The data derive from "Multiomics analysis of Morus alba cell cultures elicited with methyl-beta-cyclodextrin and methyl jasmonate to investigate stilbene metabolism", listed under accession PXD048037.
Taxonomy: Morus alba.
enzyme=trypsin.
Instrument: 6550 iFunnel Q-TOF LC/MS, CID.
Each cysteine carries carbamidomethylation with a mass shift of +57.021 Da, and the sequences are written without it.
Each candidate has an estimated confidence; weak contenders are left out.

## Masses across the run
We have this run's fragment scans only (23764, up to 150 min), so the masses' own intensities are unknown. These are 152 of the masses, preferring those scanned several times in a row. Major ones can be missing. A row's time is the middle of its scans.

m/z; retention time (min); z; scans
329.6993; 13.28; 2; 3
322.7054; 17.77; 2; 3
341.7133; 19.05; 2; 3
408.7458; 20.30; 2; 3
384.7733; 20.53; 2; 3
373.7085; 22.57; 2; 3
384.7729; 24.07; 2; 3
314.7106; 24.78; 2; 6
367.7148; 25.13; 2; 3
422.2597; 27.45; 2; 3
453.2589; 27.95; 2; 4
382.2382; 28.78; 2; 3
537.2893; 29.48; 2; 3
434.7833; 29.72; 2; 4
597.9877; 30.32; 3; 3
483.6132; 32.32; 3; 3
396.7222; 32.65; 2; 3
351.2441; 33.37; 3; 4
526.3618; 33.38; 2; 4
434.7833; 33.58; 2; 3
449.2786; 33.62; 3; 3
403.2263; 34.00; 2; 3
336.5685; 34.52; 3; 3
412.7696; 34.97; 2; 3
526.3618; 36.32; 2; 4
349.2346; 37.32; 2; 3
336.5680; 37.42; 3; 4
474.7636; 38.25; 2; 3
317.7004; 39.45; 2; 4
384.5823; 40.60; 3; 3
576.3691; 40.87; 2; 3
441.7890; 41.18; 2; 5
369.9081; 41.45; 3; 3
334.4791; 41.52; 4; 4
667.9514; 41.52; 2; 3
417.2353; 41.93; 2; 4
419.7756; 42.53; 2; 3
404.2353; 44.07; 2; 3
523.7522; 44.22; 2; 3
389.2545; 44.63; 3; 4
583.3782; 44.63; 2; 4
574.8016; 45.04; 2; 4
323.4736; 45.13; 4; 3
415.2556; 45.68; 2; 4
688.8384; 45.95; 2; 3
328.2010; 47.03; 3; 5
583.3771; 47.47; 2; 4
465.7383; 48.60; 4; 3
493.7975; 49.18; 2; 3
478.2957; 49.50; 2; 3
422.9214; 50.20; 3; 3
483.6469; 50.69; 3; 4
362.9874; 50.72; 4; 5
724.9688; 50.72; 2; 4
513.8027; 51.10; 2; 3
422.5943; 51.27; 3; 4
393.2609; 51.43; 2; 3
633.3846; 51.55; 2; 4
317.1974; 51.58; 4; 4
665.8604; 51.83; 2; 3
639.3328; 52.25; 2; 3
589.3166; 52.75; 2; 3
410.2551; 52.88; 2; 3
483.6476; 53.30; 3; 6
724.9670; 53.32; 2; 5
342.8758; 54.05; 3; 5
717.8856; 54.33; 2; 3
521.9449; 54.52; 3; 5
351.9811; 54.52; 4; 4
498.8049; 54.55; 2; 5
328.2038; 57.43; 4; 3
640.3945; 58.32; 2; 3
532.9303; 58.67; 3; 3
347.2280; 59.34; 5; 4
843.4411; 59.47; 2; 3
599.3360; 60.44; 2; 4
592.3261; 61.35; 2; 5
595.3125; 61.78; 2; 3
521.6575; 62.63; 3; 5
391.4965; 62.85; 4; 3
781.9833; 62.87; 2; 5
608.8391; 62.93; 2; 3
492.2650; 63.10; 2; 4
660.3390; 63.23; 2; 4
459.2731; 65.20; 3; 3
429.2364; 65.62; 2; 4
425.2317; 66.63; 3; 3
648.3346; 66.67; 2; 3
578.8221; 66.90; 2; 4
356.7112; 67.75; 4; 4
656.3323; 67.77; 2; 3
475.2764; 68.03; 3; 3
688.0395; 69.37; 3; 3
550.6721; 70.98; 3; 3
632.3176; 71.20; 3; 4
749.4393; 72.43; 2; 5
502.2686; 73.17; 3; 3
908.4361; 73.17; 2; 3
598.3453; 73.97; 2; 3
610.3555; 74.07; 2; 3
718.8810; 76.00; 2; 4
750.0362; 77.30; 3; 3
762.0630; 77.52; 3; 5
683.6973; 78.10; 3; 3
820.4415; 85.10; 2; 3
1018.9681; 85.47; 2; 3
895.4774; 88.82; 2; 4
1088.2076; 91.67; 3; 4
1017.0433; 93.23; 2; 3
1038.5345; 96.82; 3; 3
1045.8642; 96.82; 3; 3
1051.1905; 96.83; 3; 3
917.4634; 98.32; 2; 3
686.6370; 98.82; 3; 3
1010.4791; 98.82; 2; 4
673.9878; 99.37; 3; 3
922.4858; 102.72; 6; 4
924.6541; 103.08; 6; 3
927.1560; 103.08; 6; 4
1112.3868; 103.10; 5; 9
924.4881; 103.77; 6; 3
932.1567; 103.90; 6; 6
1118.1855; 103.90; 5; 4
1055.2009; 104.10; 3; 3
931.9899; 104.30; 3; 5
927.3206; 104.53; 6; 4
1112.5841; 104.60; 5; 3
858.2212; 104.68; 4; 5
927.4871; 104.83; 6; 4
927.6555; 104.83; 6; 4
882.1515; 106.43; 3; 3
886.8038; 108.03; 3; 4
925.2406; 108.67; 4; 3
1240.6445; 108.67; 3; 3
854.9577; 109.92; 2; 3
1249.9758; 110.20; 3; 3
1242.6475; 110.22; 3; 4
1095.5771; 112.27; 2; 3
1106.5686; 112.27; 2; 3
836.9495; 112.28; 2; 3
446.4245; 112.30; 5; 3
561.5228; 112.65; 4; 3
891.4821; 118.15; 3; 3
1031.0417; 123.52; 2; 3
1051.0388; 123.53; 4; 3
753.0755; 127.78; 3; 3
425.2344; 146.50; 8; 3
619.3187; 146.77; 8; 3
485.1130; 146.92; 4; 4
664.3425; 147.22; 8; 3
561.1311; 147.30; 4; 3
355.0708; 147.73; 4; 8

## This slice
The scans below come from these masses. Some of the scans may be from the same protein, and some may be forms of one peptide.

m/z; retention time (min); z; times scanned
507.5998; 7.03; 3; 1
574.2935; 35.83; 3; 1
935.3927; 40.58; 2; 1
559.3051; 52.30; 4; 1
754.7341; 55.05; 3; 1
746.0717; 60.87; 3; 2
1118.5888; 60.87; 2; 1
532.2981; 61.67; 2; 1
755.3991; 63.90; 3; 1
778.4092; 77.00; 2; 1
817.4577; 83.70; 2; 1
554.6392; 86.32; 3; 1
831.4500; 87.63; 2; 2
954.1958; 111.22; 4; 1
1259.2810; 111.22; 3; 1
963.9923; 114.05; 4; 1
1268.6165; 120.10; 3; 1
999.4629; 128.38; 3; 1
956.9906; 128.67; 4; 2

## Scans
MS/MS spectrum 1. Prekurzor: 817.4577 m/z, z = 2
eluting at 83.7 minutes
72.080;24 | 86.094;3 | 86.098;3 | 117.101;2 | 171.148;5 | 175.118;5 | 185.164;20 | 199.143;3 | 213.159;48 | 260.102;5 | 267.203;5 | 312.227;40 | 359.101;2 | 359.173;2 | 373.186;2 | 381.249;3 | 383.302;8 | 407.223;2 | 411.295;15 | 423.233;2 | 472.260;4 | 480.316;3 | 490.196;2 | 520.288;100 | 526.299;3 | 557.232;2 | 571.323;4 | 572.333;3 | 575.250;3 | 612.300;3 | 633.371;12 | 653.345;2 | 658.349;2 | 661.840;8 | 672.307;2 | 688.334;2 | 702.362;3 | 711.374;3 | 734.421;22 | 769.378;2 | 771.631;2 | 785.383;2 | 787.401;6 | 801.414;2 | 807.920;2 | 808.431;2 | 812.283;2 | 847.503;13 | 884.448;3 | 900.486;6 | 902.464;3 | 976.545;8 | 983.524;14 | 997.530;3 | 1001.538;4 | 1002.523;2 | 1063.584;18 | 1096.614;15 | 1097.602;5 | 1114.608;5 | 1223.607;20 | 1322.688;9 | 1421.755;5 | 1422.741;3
Explained peaks: 175.118 y1, 423.233 y3, 520.288 y4, 633.371 y5, 734.421 y6, 847.503 y7, 976.545 y8, 1063.584 y9, 1223.607 y10, 612.300 y10++, 1322.688 y11, 661.840 y11++, 1421.755 y12, 711.374 y12++, 213.159 b2, 312.227 b3, 411.295 b4, 571.323 b5, 658.349 b6, 787.401 b7, 900.486 b8, 1001.538 b9, 1114.608 b10, 702.362 y12-H2O++, 769.378 b7-H2O, 983.524 b9-H2O, 1096.614 b10-H2O, 185.164 a2, 383.302 a4, 808.431 p-H2O++, 171.148 internal VV-CO, 199.143 internal VV, 359.173 internal VVC, 472.260 internal LVVC, 490.196 internal CSEL, 72.080 imm. V, 86.098 imm. L/I
Possible peptides:
1. VLVVCSELTIPTFR (0.99)

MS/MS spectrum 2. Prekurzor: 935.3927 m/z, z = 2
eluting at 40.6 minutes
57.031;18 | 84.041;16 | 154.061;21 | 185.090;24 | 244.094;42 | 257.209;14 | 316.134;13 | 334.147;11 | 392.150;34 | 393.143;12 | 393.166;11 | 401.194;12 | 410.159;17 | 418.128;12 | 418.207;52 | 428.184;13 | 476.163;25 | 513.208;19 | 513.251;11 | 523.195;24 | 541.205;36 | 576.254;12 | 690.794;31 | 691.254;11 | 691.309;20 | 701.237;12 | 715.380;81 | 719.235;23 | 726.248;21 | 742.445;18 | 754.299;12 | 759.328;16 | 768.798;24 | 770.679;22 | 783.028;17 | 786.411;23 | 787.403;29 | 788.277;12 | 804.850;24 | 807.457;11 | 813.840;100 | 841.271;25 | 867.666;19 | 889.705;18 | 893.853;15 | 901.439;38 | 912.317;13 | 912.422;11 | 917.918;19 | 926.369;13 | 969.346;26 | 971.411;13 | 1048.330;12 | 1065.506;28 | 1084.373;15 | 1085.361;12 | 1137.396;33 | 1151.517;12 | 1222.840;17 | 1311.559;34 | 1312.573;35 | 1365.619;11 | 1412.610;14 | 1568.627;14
Explained peaks: 418.207 y3, 715.380 y6, 786.411 y7, 901.439 y8, 1151.517 y10, 1311.559 y11, 813.840 y14++, 244.094 b2, 428.184 b4, 719.235 b6, 969.346 b8, 1084.373 b9, 804.850 y14-H2O++, 541.205 b5-H2O, 701.237 b6-H2O, 788.277 b7-H2O, 1137.396 b10-H2O, 691.254 a6, 926.369 p-H2O++, 185.090 internal PS, 316.134 internal PSM, 476.163 internal PSMC, 1312.573 y11 13C
Possible peptides:
1. ENPSMCSYDAPSINER (0.99)

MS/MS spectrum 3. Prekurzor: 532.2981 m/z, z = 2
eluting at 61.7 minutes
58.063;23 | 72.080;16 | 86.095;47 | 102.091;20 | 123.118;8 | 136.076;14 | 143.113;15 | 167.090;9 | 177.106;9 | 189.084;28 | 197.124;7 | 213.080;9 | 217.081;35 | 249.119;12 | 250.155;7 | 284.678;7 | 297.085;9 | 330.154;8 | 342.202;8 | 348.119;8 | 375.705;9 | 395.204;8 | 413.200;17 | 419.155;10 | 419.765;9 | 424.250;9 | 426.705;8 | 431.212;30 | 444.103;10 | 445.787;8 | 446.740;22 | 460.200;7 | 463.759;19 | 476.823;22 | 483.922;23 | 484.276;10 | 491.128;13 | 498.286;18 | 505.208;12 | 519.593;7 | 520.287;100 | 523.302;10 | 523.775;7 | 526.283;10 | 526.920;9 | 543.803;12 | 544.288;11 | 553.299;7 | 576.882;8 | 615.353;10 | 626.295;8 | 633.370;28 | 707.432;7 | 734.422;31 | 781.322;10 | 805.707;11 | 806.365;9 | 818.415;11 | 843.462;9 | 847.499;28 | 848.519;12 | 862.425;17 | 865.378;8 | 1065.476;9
Against scan 1, the neutral mass is about 570.32 Da lighter. The peaks in common include scan 1's y4, y5, y6 and y7. Moved by the same mass: scan 1's b7 to 217.081 (b2 here), b9 to 431.212 (b4 here).
Explained peaks: 520.287 y4, 633.370 y5, 734.422 y6, 847.499 y7, 424.250 y7++, 217.081 b2, 431.212 b4, 615.353 y5-H2O, 413.200 b4-H2O, 526.283 b5-H2O, 189.084 a2, 523.775 p-NH3++, 86.095 imm. L/I
Possible peptides:
1. SELTIPTFR (0.90)

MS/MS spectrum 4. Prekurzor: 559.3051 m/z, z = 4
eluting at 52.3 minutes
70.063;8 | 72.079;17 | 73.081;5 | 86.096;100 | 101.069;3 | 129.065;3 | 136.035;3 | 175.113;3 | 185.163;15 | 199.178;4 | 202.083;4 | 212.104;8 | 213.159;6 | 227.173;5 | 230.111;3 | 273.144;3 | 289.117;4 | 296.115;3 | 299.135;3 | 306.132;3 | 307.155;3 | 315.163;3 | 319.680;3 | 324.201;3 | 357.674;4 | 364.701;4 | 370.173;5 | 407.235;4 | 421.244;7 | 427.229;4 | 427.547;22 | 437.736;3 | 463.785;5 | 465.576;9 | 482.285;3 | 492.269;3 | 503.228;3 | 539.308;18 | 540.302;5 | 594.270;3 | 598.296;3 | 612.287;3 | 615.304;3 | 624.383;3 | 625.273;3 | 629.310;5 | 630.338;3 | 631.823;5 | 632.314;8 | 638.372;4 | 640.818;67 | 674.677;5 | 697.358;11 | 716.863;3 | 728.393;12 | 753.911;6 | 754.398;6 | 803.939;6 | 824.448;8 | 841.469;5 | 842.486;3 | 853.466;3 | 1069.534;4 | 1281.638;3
Explained peaks: 482.285 y4, 539.308 y5, 638.372 y6, 853.466 y8, 427.229 y8++, 1069.534 y10, 640.818 y12++, 427.547 y12+++, 697.358 y13++, 753.911 y14++, 674.677 y19+++, 213.159 b2, 728.393 b7, 841.469 b8, 631.823 y12-H2O++, 632.314 y12-NH3++, 612.287 b6-NH3, 824.448 b8-NH3, 185.163 a2, 199.178 internal IL-CO, 202.083 internal SN, 212.104 internal PN, 227.173 internal IL, 299.135 internal PNS, 315.163 internal SQV, 70.063 imm. P, 72.079 imm. V, 86.096 imm. L/I, 101.069 imm. Q
Possible peptides:
1. LVSNSQVILPNSENTVGGHLR (0.90)

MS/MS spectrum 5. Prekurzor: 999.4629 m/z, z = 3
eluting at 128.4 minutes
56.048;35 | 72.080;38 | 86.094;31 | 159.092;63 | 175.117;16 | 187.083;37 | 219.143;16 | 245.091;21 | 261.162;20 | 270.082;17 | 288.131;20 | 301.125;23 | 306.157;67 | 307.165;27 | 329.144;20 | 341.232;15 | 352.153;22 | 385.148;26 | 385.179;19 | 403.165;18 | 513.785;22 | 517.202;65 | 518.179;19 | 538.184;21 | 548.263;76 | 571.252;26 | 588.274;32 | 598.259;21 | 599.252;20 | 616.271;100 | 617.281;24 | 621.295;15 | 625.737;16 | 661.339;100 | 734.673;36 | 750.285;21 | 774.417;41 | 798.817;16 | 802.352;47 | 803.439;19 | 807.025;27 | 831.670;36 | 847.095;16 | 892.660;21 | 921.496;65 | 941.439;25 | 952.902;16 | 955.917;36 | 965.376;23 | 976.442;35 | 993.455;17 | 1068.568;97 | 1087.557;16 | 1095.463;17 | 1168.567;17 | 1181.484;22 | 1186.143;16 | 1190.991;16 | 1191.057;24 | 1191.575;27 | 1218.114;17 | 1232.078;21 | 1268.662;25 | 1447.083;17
Explained peaks: 175.117 y1, 306.157 y2, 548.263 y4, 661.339 y5, 774.417 y6, 921.496 y7, 1068.568 y8, 1268.662 y10, 1191.057 y20++, 403.165 b3, 517.202 b4, 616.271 b5, 802.352 b6, 1181.484 b9, 1232.078 y21-NH3++, 385.148 b3-H2O, 598.259 b5-H2O, 599.252 b5-NH3, 588.274 a5, 993.455 p-H2O+++, 288.131 internal TW, 72.080 imm. V, 86.094 imm. L/I, 159.092 imm. W
Possible peptides:
1. DTWNVWSEYGNMSSATVFFILNQMR (0.99)

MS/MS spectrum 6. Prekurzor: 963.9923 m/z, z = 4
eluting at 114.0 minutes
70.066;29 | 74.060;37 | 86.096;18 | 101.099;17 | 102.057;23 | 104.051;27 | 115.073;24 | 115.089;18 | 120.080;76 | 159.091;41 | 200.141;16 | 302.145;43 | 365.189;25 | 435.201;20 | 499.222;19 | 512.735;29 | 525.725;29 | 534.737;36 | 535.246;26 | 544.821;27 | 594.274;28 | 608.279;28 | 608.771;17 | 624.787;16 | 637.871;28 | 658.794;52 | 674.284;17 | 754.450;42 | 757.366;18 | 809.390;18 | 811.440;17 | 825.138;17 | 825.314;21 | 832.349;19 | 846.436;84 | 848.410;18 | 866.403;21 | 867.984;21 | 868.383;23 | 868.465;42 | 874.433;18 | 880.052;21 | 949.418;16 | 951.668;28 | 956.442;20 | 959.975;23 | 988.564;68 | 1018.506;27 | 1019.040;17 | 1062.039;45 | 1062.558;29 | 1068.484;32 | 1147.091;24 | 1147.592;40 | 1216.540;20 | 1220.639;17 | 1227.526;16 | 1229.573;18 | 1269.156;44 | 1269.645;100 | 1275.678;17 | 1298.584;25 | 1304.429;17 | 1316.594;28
Explained peaks: none made
Possible peptides: unknown

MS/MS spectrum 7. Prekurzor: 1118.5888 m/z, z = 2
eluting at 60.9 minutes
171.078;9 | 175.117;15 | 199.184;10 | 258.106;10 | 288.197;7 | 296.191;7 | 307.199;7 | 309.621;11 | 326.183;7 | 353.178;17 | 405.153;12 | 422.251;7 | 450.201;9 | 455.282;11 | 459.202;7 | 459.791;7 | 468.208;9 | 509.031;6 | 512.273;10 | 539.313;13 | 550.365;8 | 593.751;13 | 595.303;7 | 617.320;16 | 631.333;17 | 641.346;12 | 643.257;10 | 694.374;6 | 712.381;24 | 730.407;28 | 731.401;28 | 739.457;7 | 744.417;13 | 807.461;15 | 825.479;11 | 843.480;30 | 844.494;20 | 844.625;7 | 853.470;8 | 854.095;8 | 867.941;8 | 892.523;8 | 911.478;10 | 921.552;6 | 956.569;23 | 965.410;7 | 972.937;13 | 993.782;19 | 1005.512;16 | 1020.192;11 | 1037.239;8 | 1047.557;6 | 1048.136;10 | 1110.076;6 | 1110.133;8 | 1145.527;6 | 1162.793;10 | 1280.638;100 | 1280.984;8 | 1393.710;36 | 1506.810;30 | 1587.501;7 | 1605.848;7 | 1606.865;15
Explained peaks: 175.117 y1, 539.313 y5, 853.470 y8, 1280.638 y12, 1393.710 y13, 1506.810 y14, 1605.848 y15, 911.478 y17++, 1005.512 y19++, 631.333 b6, 730.407 b7, 843.480 b8, 956.569 b9, 712.381 b7-H2O, 825.479 b8-H2O, 199.184 a2, 1110.076 p-NH3++
Possible peptides:
1. LISTSEVILPNSENTVGGHLR (0.90)

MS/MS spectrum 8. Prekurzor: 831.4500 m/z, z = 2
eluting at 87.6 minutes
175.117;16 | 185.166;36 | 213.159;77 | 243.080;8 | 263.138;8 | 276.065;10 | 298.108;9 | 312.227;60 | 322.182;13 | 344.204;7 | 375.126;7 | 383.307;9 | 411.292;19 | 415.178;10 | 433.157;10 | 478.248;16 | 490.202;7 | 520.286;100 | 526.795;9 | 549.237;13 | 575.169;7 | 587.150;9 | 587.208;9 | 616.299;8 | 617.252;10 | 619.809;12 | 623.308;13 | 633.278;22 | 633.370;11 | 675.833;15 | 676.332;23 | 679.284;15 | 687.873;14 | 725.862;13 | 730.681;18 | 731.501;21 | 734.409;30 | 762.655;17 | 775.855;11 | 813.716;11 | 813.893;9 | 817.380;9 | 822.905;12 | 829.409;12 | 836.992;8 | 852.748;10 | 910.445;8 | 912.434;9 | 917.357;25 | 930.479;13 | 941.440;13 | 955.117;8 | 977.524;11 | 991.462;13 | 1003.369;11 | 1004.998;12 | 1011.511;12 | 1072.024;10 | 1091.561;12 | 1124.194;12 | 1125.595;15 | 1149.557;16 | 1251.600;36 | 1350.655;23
Against scan 1, this peptide measures about 27.98 Da heavier. Recurring here: that scan's b2, b3, b4, y1, y4, y5 and y6. Moved by the same mass, divided by the ion's charge: that scan's y9 to 1091.561, y10 to 1251.600, y11 to 1350.655, y11++ to 675.833.
Explained peaks: 175.117 y1, 322.182 y2, 520.286 y4, 633.370 y5, 734.409 y6, 1091.561 y9, 1251.600 y10, 1350.655 y11, 675.833 y11++, 213.159 b2, 312.227 b3, 411.292 b4, 910.445 b8-H2O, 1011.511 b9-H2O, 185.166 a2, 676.332 y11++ 13C
Possible peptides:
1. VLVVCS(fo)ELTIPTFR (0.85)

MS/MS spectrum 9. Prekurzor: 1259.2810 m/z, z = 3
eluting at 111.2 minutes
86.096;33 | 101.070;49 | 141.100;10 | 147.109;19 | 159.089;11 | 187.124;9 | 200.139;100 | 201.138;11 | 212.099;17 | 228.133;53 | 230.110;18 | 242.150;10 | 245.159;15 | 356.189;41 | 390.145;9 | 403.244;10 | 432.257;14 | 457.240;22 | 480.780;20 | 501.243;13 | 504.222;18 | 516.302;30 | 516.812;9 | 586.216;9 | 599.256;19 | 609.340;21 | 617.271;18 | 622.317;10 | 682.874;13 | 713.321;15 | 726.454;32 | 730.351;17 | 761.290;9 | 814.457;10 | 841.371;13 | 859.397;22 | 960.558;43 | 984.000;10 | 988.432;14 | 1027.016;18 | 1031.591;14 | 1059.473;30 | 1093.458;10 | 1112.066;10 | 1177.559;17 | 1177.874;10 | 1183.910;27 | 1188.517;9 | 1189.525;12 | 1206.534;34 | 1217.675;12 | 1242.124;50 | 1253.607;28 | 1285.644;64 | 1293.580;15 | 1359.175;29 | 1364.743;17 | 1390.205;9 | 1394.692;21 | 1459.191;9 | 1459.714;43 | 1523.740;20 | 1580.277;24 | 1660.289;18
Explained peaks: 726.454 y8, 432.257 y9++, 960.558 y10, 480.780 y10++, 1031.591 y11, 516.302 y11++, 1217.675 y12, 609.340 y12++, 1364.743 y13, 682.874 y13++, 1027.016 y19++, 1112.066 y21++, 1242.124 y23++, 1285.644 y24++, 1359.175 y25++, 1394.692 y26++, 1523.740 y28++, 1580.277 y29++, 1660.289 y30++, 228.133 b2, 356.189 b3, 457.240 b4, 617.271 b5, 730.351 b6, 859.397 b7, 988.432 b8, 1059.473 b9, 1206.534 b10, 1293.580 b11, 599.256 b5-H2O, 713.321 b6-NH3, 1188.517 b10-H2O, 1189.525 b10-NH3, 200.139 a2, 1253.607 p-NH3+++, 230.110 internal QT, 242.150 internal IQ, 390.145 internal QTC, 86.096 imm. L/I, 101.070 imm. Q, 159.089 imm. W
Possible peptides:
1. NIQTCLEEAFSPYGISDWNSVFWAPHPGGAAIIK (0.99)

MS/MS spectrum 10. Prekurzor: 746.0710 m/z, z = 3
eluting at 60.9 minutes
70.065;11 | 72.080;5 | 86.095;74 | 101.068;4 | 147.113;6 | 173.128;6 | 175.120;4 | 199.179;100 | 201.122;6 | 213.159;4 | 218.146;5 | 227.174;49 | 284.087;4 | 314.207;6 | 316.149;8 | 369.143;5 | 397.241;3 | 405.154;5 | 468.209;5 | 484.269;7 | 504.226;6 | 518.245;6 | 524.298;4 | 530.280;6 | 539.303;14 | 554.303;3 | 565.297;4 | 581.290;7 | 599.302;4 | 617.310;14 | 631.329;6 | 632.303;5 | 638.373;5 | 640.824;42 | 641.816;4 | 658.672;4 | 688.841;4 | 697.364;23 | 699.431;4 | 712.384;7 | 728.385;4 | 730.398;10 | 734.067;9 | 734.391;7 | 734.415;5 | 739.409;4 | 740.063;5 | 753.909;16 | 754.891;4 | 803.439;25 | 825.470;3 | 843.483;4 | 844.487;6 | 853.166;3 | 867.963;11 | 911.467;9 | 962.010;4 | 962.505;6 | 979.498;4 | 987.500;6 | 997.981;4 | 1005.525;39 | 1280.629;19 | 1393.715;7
Same neutral mass as scan 7, at another charge and at about the same time. Shared peaks include scan 7's b7, b8, y1, y5, y12, y13, y17++ and y19++.
Explained peaks: 175.120 y1, 539.303 y5, 638.373 y6, 739.409 y7, 1280.629 y12, 640.824 y12++, 1393.715 y13, 697.364 y13++, 753.909 y14++, 803.439 y15++, 867.963 y16++, 911.467 y17++, 962.010 y18++, 1005.525 y19++, 227.174 b2, 314.207 b3, 631.329 b6, 730.398 b7, 843.483 b8, 632.303 y12-NH3++, 688.841 y13-NH3++, 397.241 b4-H2O, 484.269 b5-H2O, 712.384 b7-H2O, 825.470 b8-H2O, 199.179 a2, 740.063 p-H2O+++, 173.128 internal IS-CO, 201.122 internal IS, 213.159 internal VI, 316.149 internal SEV, 70.065 imm. P, 72.080 imm. V, 86.095 imm. L/I, 962.505 y18++ 13C
Possible peptides:
1. LISTSEVILPNSENTVGGHLR (0.99)

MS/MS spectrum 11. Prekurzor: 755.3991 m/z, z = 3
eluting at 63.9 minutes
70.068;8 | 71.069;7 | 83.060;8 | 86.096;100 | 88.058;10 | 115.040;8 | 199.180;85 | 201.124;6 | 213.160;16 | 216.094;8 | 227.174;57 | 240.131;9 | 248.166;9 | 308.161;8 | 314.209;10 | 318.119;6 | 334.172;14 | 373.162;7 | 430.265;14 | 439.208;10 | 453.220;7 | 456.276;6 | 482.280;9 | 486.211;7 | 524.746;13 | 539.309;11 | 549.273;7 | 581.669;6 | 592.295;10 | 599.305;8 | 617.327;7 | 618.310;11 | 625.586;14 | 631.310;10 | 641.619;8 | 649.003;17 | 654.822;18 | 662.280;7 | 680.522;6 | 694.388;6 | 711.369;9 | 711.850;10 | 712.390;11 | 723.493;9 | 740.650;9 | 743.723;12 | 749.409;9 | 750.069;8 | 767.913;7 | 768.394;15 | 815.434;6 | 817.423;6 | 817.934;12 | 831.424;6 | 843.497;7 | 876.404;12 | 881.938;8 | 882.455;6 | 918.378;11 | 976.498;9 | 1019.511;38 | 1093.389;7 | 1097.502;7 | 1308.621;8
Explained peaks: 482.280 y4, 539.309 y5, 549.273 y10++, 1308.621 y12, 654.822 y12++, 711.369 y13++, 767.913 y14++, 817.423 y15++, 1019.511 y19++, 227.174 b2, 314.209 b3, 843.497 b8, 712.390 b7-H2O, 199.180 a2, 749.409 p-H2O+++, 201.124 internal IS, 213.160 internal VI, 70.068 imm. P, 86.096 imm. L/I
Possible peptides:
1. LISTSEVILPNS(fo)ENTVGGHLR (0.25)
2. LISTSEVILPNSENT(fo)VGGHLR (0.10)
The doubt is over which residue is modified.

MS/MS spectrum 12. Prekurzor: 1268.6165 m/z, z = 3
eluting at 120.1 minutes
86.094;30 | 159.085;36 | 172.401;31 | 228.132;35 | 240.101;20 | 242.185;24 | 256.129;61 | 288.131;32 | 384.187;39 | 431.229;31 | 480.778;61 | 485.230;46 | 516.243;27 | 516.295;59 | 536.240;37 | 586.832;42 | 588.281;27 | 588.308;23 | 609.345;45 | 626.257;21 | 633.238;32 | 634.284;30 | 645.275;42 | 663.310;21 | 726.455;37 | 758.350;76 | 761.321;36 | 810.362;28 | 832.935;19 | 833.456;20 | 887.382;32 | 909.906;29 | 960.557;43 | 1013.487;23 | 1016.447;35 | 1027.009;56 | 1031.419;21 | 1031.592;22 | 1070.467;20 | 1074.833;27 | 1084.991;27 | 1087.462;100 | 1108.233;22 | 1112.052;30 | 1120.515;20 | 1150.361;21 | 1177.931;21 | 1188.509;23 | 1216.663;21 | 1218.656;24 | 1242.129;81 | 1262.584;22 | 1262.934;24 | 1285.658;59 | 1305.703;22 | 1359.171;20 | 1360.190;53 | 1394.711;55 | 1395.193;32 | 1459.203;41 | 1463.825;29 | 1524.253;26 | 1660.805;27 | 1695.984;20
Against scan 9, this peptide measures about 28.01 Da heavier. The peaks in common include that scan's y11++, y12++, y19++, y21++, y23++, y24++, y25++ and y26++. Moved by the same mass: that scan's b3 to 384.187, b5 to 645.275, b6 to 758.350, b8 to 1016.447, b9 to 1087.462.
Explained peaks: 726.455 y8, 960.557 y10, 480.778 y10++, 1031.592 y11, 516.295 y11++, 609.345 y12++, 1463.825 y14, 832.935 y16++, 1027.009 y19++, 1112.052 y21++, 1242.129 y23++, 1285.658 y24++, 1359.171 y25++, 1394.711 y26++, 1459.203 y27++, 256.129 b2, 384.187 b3, 485.230 b4, 645.275 b5, 758.350 b6, 887.382 b7, 1016.447 b8, 1087.462 b9, 242.185 y2-H2O, 1070.467 b9-NH3, 228.132 a2, 1262.584 p-H2O+++, 1262.934 p-NH3+++, 431.229 internal PYGI, 86.094 imm. L/I
Possible peptides:
1. (fo)-NIQTCLEEAFSPYGISDWNSVFWAPHPGGAAIIK (0.90)

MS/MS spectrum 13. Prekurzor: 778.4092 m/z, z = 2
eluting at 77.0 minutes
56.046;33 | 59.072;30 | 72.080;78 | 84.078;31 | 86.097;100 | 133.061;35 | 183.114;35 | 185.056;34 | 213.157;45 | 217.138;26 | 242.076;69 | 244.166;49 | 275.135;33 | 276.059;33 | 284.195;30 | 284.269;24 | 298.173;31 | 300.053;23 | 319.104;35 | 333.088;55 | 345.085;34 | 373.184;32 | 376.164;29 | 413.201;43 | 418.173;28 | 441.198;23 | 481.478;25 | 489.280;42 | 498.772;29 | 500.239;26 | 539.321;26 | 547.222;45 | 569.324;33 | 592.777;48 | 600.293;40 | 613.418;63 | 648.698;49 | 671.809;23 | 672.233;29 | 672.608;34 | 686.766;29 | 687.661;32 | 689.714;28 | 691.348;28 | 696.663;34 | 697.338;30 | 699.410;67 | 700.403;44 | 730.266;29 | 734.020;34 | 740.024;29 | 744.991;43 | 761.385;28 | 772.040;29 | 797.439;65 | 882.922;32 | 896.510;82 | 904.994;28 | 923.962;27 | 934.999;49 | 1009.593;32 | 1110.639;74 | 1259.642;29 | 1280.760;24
Explained peaks: 244.166 y2, 569.324 y5, 797.439 y7, 896.510 y8, 1009.593 y9, 1110.639 y10, 1280.760 y12, 276.059 b2, 333.088 b3, 547.222 b5, 441.198 internal S(fo)PEV, 72.080 imm. V, 86.097 imm. L/I
Possible peptides:
1. DCGLTIVLS(fo)PEVPK (0.85)

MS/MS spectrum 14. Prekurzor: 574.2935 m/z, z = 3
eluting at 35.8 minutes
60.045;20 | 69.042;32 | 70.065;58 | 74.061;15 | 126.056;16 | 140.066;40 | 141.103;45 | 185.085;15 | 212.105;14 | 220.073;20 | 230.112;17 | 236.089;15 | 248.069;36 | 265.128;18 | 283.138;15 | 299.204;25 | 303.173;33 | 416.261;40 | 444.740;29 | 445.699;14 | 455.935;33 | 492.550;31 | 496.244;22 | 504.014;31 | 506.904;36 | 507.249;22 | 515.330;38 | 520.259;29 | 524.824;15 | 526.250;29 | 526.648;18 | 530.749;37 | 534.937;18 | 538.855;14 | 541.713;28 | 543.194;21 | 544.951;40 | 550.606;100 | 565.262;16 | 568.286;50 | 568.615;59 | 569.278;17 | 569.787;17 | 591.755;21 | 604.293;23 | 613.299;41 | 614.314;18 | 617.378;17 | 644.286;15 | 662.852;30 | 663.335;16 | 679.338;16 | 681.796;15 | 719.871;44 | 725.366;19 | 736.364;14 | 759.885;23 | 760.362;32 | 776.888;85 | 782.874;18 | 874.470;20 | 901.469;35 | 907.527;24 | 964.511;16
Explained peaks: 303.173 y2, 416.261 y3, 515.330 y4, 444.740 y8++, 520.259 y9++, 569.787 y10++, 613.299 y11++, 662.852 y12++, 719.871 y13++, 776.888 y14++, 550.606 y15+++, 283.138 b3, 496.244 b5, 265.128 b3-H2O, 141.103 a2, 568.286 p-H2O+++, 568.615 p-NH3+++, 60.045 imm. S, 70.065 imm. P
Possible peptides:
1. APNNVSVEGSQTVIQR plus a sodium ion in place of a proton (+21.982 Da), site not determined (0.90)

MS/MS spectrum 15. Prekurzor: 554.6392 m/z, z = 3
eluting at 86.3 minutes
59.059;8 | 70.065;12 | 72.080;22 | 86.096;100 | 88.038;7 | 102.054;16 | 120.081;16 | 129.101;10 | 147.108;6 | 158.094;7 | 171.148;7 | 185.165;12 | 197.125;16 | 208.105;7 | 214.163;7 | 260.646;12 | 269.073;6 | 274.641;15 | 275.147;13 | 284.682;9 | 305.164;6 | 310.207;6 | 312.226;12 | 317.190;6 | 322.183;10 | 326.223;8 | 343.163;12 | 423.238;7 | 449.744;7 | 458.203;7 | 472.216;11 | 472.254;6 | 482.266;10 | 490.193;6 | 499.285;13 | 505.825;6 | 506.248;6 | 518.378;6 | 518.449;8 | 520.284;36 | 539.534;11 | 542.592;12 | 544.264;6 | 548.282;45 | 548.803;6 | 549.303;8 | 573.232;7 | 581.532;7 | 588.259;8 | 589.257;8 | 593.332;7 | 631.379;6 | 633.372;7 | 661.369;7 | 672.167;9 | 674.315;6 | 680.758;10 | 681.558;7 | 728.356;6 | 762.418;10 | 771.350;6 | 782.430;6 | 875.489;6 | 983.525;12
The same neutral mass as scan 8, at another charge. A modification may sit on another residue here, which would move the fragments between the two sites. The peaks in common include scan 8's b3, y2, y4 and y5.
Explained peaks: 322.183 y2, 423.238 y3, 520.284 y4, 260.646 y4++, 633.372 y5, 317.190 y5++, 762.418 y6, 875.489 y7, 312.226 b3, 158.094 y1-NH3, 305.164 y2-NH3, 185.165 a2, 472.254 internal LVVC, 490.193 internal CSEL, 70.065 imm. P, 72.080 imm. V, 86.096 imm. L/I, 102.054 imm. E, 120.081 imm. F
Possible peptides:
1. VLVVCSELT(fo)IPTFR (0.70)
2. VLVVCSELTIPT(fo)FR (0.15)
The doubt is over which residue is modified.

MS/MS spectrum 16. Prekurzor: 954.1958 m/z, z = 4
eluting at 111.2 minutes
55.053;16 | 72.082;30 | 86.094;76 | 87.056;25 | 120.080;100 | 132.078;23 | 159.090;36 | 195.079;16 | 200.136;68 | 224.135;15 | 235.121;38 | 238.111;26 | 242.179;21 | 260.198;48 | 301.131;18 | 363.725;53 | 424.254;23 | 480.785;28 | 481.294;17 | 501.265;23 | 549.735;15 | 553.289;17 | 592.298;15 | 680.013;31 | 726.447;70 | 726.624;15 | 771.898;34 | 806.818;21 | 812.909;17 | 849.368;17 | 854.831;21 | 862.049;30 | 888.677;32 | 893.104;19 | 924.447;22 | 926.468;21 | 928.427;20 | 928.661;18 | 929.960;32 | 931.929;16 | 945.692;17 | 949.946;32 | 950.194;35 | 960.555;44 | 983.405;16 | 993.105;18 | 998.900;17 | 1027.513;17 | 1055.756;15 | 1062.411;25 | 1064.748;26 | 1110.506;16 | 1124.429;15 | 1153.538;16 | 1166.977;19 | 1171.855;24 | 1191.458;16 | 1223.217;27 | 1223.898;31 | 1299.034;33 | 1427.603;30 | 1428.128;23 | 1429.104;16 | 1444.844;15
Explained peaks: none made
Possible peptides: no confident match

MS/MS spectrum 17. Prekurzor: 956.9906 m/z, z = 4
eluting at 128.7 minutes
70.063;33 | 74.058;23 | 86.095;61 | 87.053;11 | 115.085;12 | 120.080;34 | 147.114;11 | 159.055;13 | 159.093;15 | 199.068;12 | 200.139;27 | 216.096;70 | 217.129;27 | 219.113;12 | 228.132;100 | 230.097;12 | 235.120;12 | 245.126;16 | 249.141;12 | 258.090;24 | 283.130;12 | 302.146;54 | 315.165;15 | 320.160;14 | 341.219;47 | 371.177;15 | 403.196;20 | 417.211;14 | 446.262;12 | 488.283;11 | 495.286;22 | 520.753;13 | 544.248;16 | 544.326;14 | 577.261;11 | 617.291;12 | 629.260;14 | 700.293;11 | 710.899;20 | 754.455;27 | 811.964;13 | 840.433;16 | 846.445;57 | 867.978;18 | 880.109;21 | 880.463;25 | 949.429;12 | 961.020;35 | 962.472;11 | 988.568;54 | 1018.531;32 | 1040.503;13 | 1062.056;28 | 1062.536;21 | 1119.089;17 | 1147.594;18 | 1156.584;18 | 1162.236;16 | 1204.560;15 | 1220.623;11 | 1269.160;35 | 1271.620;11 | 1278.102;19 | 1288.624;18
Explained peaks: 754.455 y8, 446.262 y9++, 988.568 y10, 544.326 y11++, 710.899 y13++, 867.978 y16++, 961.020 y17++, 1018.531 y18++, 1062.056 y19++, 1220.623 y22++, 1269.160 y23++, 846.445 y23+++, 880.109 y24+++, 1162.236 y31+++, 228.132 b2, 341.219 b3, 840.433 b7, 1040.503 b9, 1288.624 b11, 1271.620 b11-NH3, 200.139 a2, 219.113 internal AF, 230.097 internal PC-CO, 235.120 internal PH, 258.090 internal PC, 315.165 internal NSL, 320.160 internal AFT, 371.177 internal LPC, 403.196 internal TPFG, 417.211 internal AFTP, 617.291 internal PFGISD, 629.260 internal PCLEE, 700.293 internal PCLEEA, 70.063 imm. P, 86.095 imm. L/I, 120.080 imm. F, 159.093 imm. W
Possible peptides:
1. NILPCLEEAFTPFGISDWNSLFWVPHPGGAAILR (0.90)

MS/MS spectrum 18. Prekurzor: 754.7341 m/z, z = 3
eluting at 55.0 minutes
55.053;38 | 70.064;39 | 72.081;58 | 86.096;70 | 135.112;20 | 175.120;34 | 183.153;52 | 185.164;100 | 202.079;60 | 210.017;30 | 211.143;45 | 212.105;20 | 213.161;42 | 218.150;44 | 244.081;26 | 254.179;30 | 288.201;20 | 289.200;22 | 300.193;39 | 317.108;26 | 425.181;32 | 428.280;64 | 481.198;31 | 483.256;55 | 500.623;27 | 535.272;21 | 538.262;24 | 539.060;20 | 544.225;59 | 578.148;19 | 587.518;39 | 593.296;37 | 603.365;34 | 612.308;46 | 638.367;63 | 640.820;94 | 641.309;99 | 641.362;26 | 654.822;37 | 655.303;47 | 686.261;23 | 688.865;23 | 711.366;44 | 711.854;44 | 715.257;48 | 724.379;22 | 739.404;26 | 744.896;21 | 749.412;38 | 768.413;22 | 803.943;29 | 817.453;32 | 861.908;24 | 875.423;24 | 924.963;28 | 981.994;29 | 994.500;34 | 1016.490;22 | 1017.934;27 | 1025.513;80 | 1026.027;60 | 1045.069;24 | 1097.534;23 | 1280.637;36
Explained peaks: none made
Possible peptides: none found

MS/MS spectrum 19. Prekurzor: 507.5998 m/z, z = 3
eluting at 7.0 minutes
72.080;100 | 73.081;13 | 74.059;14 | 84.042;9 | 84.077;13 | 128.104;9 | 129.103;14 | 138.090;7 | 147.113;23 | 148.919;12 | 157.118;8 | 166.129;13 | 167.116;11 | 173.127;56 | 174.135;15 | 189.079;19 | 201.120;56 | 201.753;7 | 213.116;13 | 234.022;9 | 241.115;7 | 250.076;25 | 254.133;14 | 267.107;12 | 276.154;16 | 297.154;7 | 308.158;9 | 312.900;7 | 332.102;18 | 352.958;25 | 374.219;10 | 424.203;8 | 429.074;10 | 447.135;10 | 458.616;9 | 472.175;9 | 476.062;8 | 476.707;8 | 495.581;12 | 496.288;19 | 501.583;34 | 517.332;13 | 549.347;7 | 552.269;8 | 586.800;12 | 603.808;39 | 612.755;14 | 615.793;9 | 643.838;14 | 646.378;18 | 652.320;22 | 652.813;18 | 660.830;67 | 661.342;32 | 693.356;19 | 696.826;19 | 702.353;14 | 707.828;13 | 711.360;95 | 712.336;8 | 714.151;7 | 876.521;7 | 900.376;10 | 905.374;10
Explained peaks: 147.113 y1, 74.059 y1++, 276.154 y2, 517.332 y4, 646.378 y5, 374.219 y6++, 603.808 y10++, 660.830 y11++, 711.360 y12++, 201.120 b2, 129.103 y1-H2O, 652.320 y11-NH3++, 702.353 y12-H2O++, 297.154 b3-H2O, 173.127 a2, 501.583 p-H2O+++, 72.080 imm. V
Possible peptides:
1. VTNSEDKTELKEK (0.99)

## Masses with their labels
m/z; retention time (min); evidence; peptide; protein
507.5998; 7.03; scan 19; VTNSEDKTELKEK; a variant or close relative of CHS3
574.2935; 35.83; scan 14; APNNVSVEGSQTVIQR plus a sodium ion in place of a proton (+21.982 Da), site not determined; a variant or close relative of CHS3
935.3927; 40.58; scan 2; ENPSMCSYDAPSINER; a variant or close relative of CHS3
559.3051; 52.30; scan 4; LVSNSQVILPNSENTVGGHLR; CHS3
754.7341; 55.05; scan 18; unassigned; -
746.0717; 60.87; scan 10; LISTSEVILPNSENTVGGHLR; a variant or close relative of CHS3
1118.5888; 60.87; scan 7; LISTSEVILPNSENTVGGHLR; a variant or close relative of CHS3
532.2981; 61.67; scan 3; SELTIPTFR; CHS3
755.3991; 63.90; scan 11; LISTSEVILPNS(fo)ENTVGGHLR (only a guess); a variant or close relative of CHS3, if the peptide is right
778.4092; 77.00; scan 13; DCGLTIVLS(fo)PEVPK; a variant or close relative of CHS3
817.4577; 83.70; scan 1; VLVVCSELTIPTFR; CHS3
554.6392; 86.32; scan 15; VLVVCSELT(fo)IPTFR (site uncertain); CHS3
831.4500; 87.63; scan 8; VLVVCS(fo)ELTIPTFR; CHS3
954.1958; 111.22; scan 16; unassigned; -
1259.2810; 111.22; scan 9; NIQTCLEEAFSPYGISDWNSVFWAPHPGGAAIIK; a variant or close relative of CHS3
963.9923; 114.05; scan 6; unassigned; -
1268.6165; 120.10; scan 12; (fo)-NIQTCLEEAFSPYGISDWNSVFWAPHPGGAAIIK; a variant or close relative of CHS3
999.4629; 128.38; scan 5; DTWNVWSEYGNMSSATVFFILNQMR; CHS3
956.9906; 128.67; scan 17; NILPCLEEAFTPFGISDWNSLFWVPHPGGAAILR; CHS3

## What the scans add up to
- Scans 1, 2, 3, 4, 5, 7, 8, 9, 10, 12, 13, 14, 15, 17 and 19: 11 peptides of Chalcone synthase 3 (CHS3, A0A0M3STX2, Morus alba) or of its close relatives. Scan 11 may belong here too.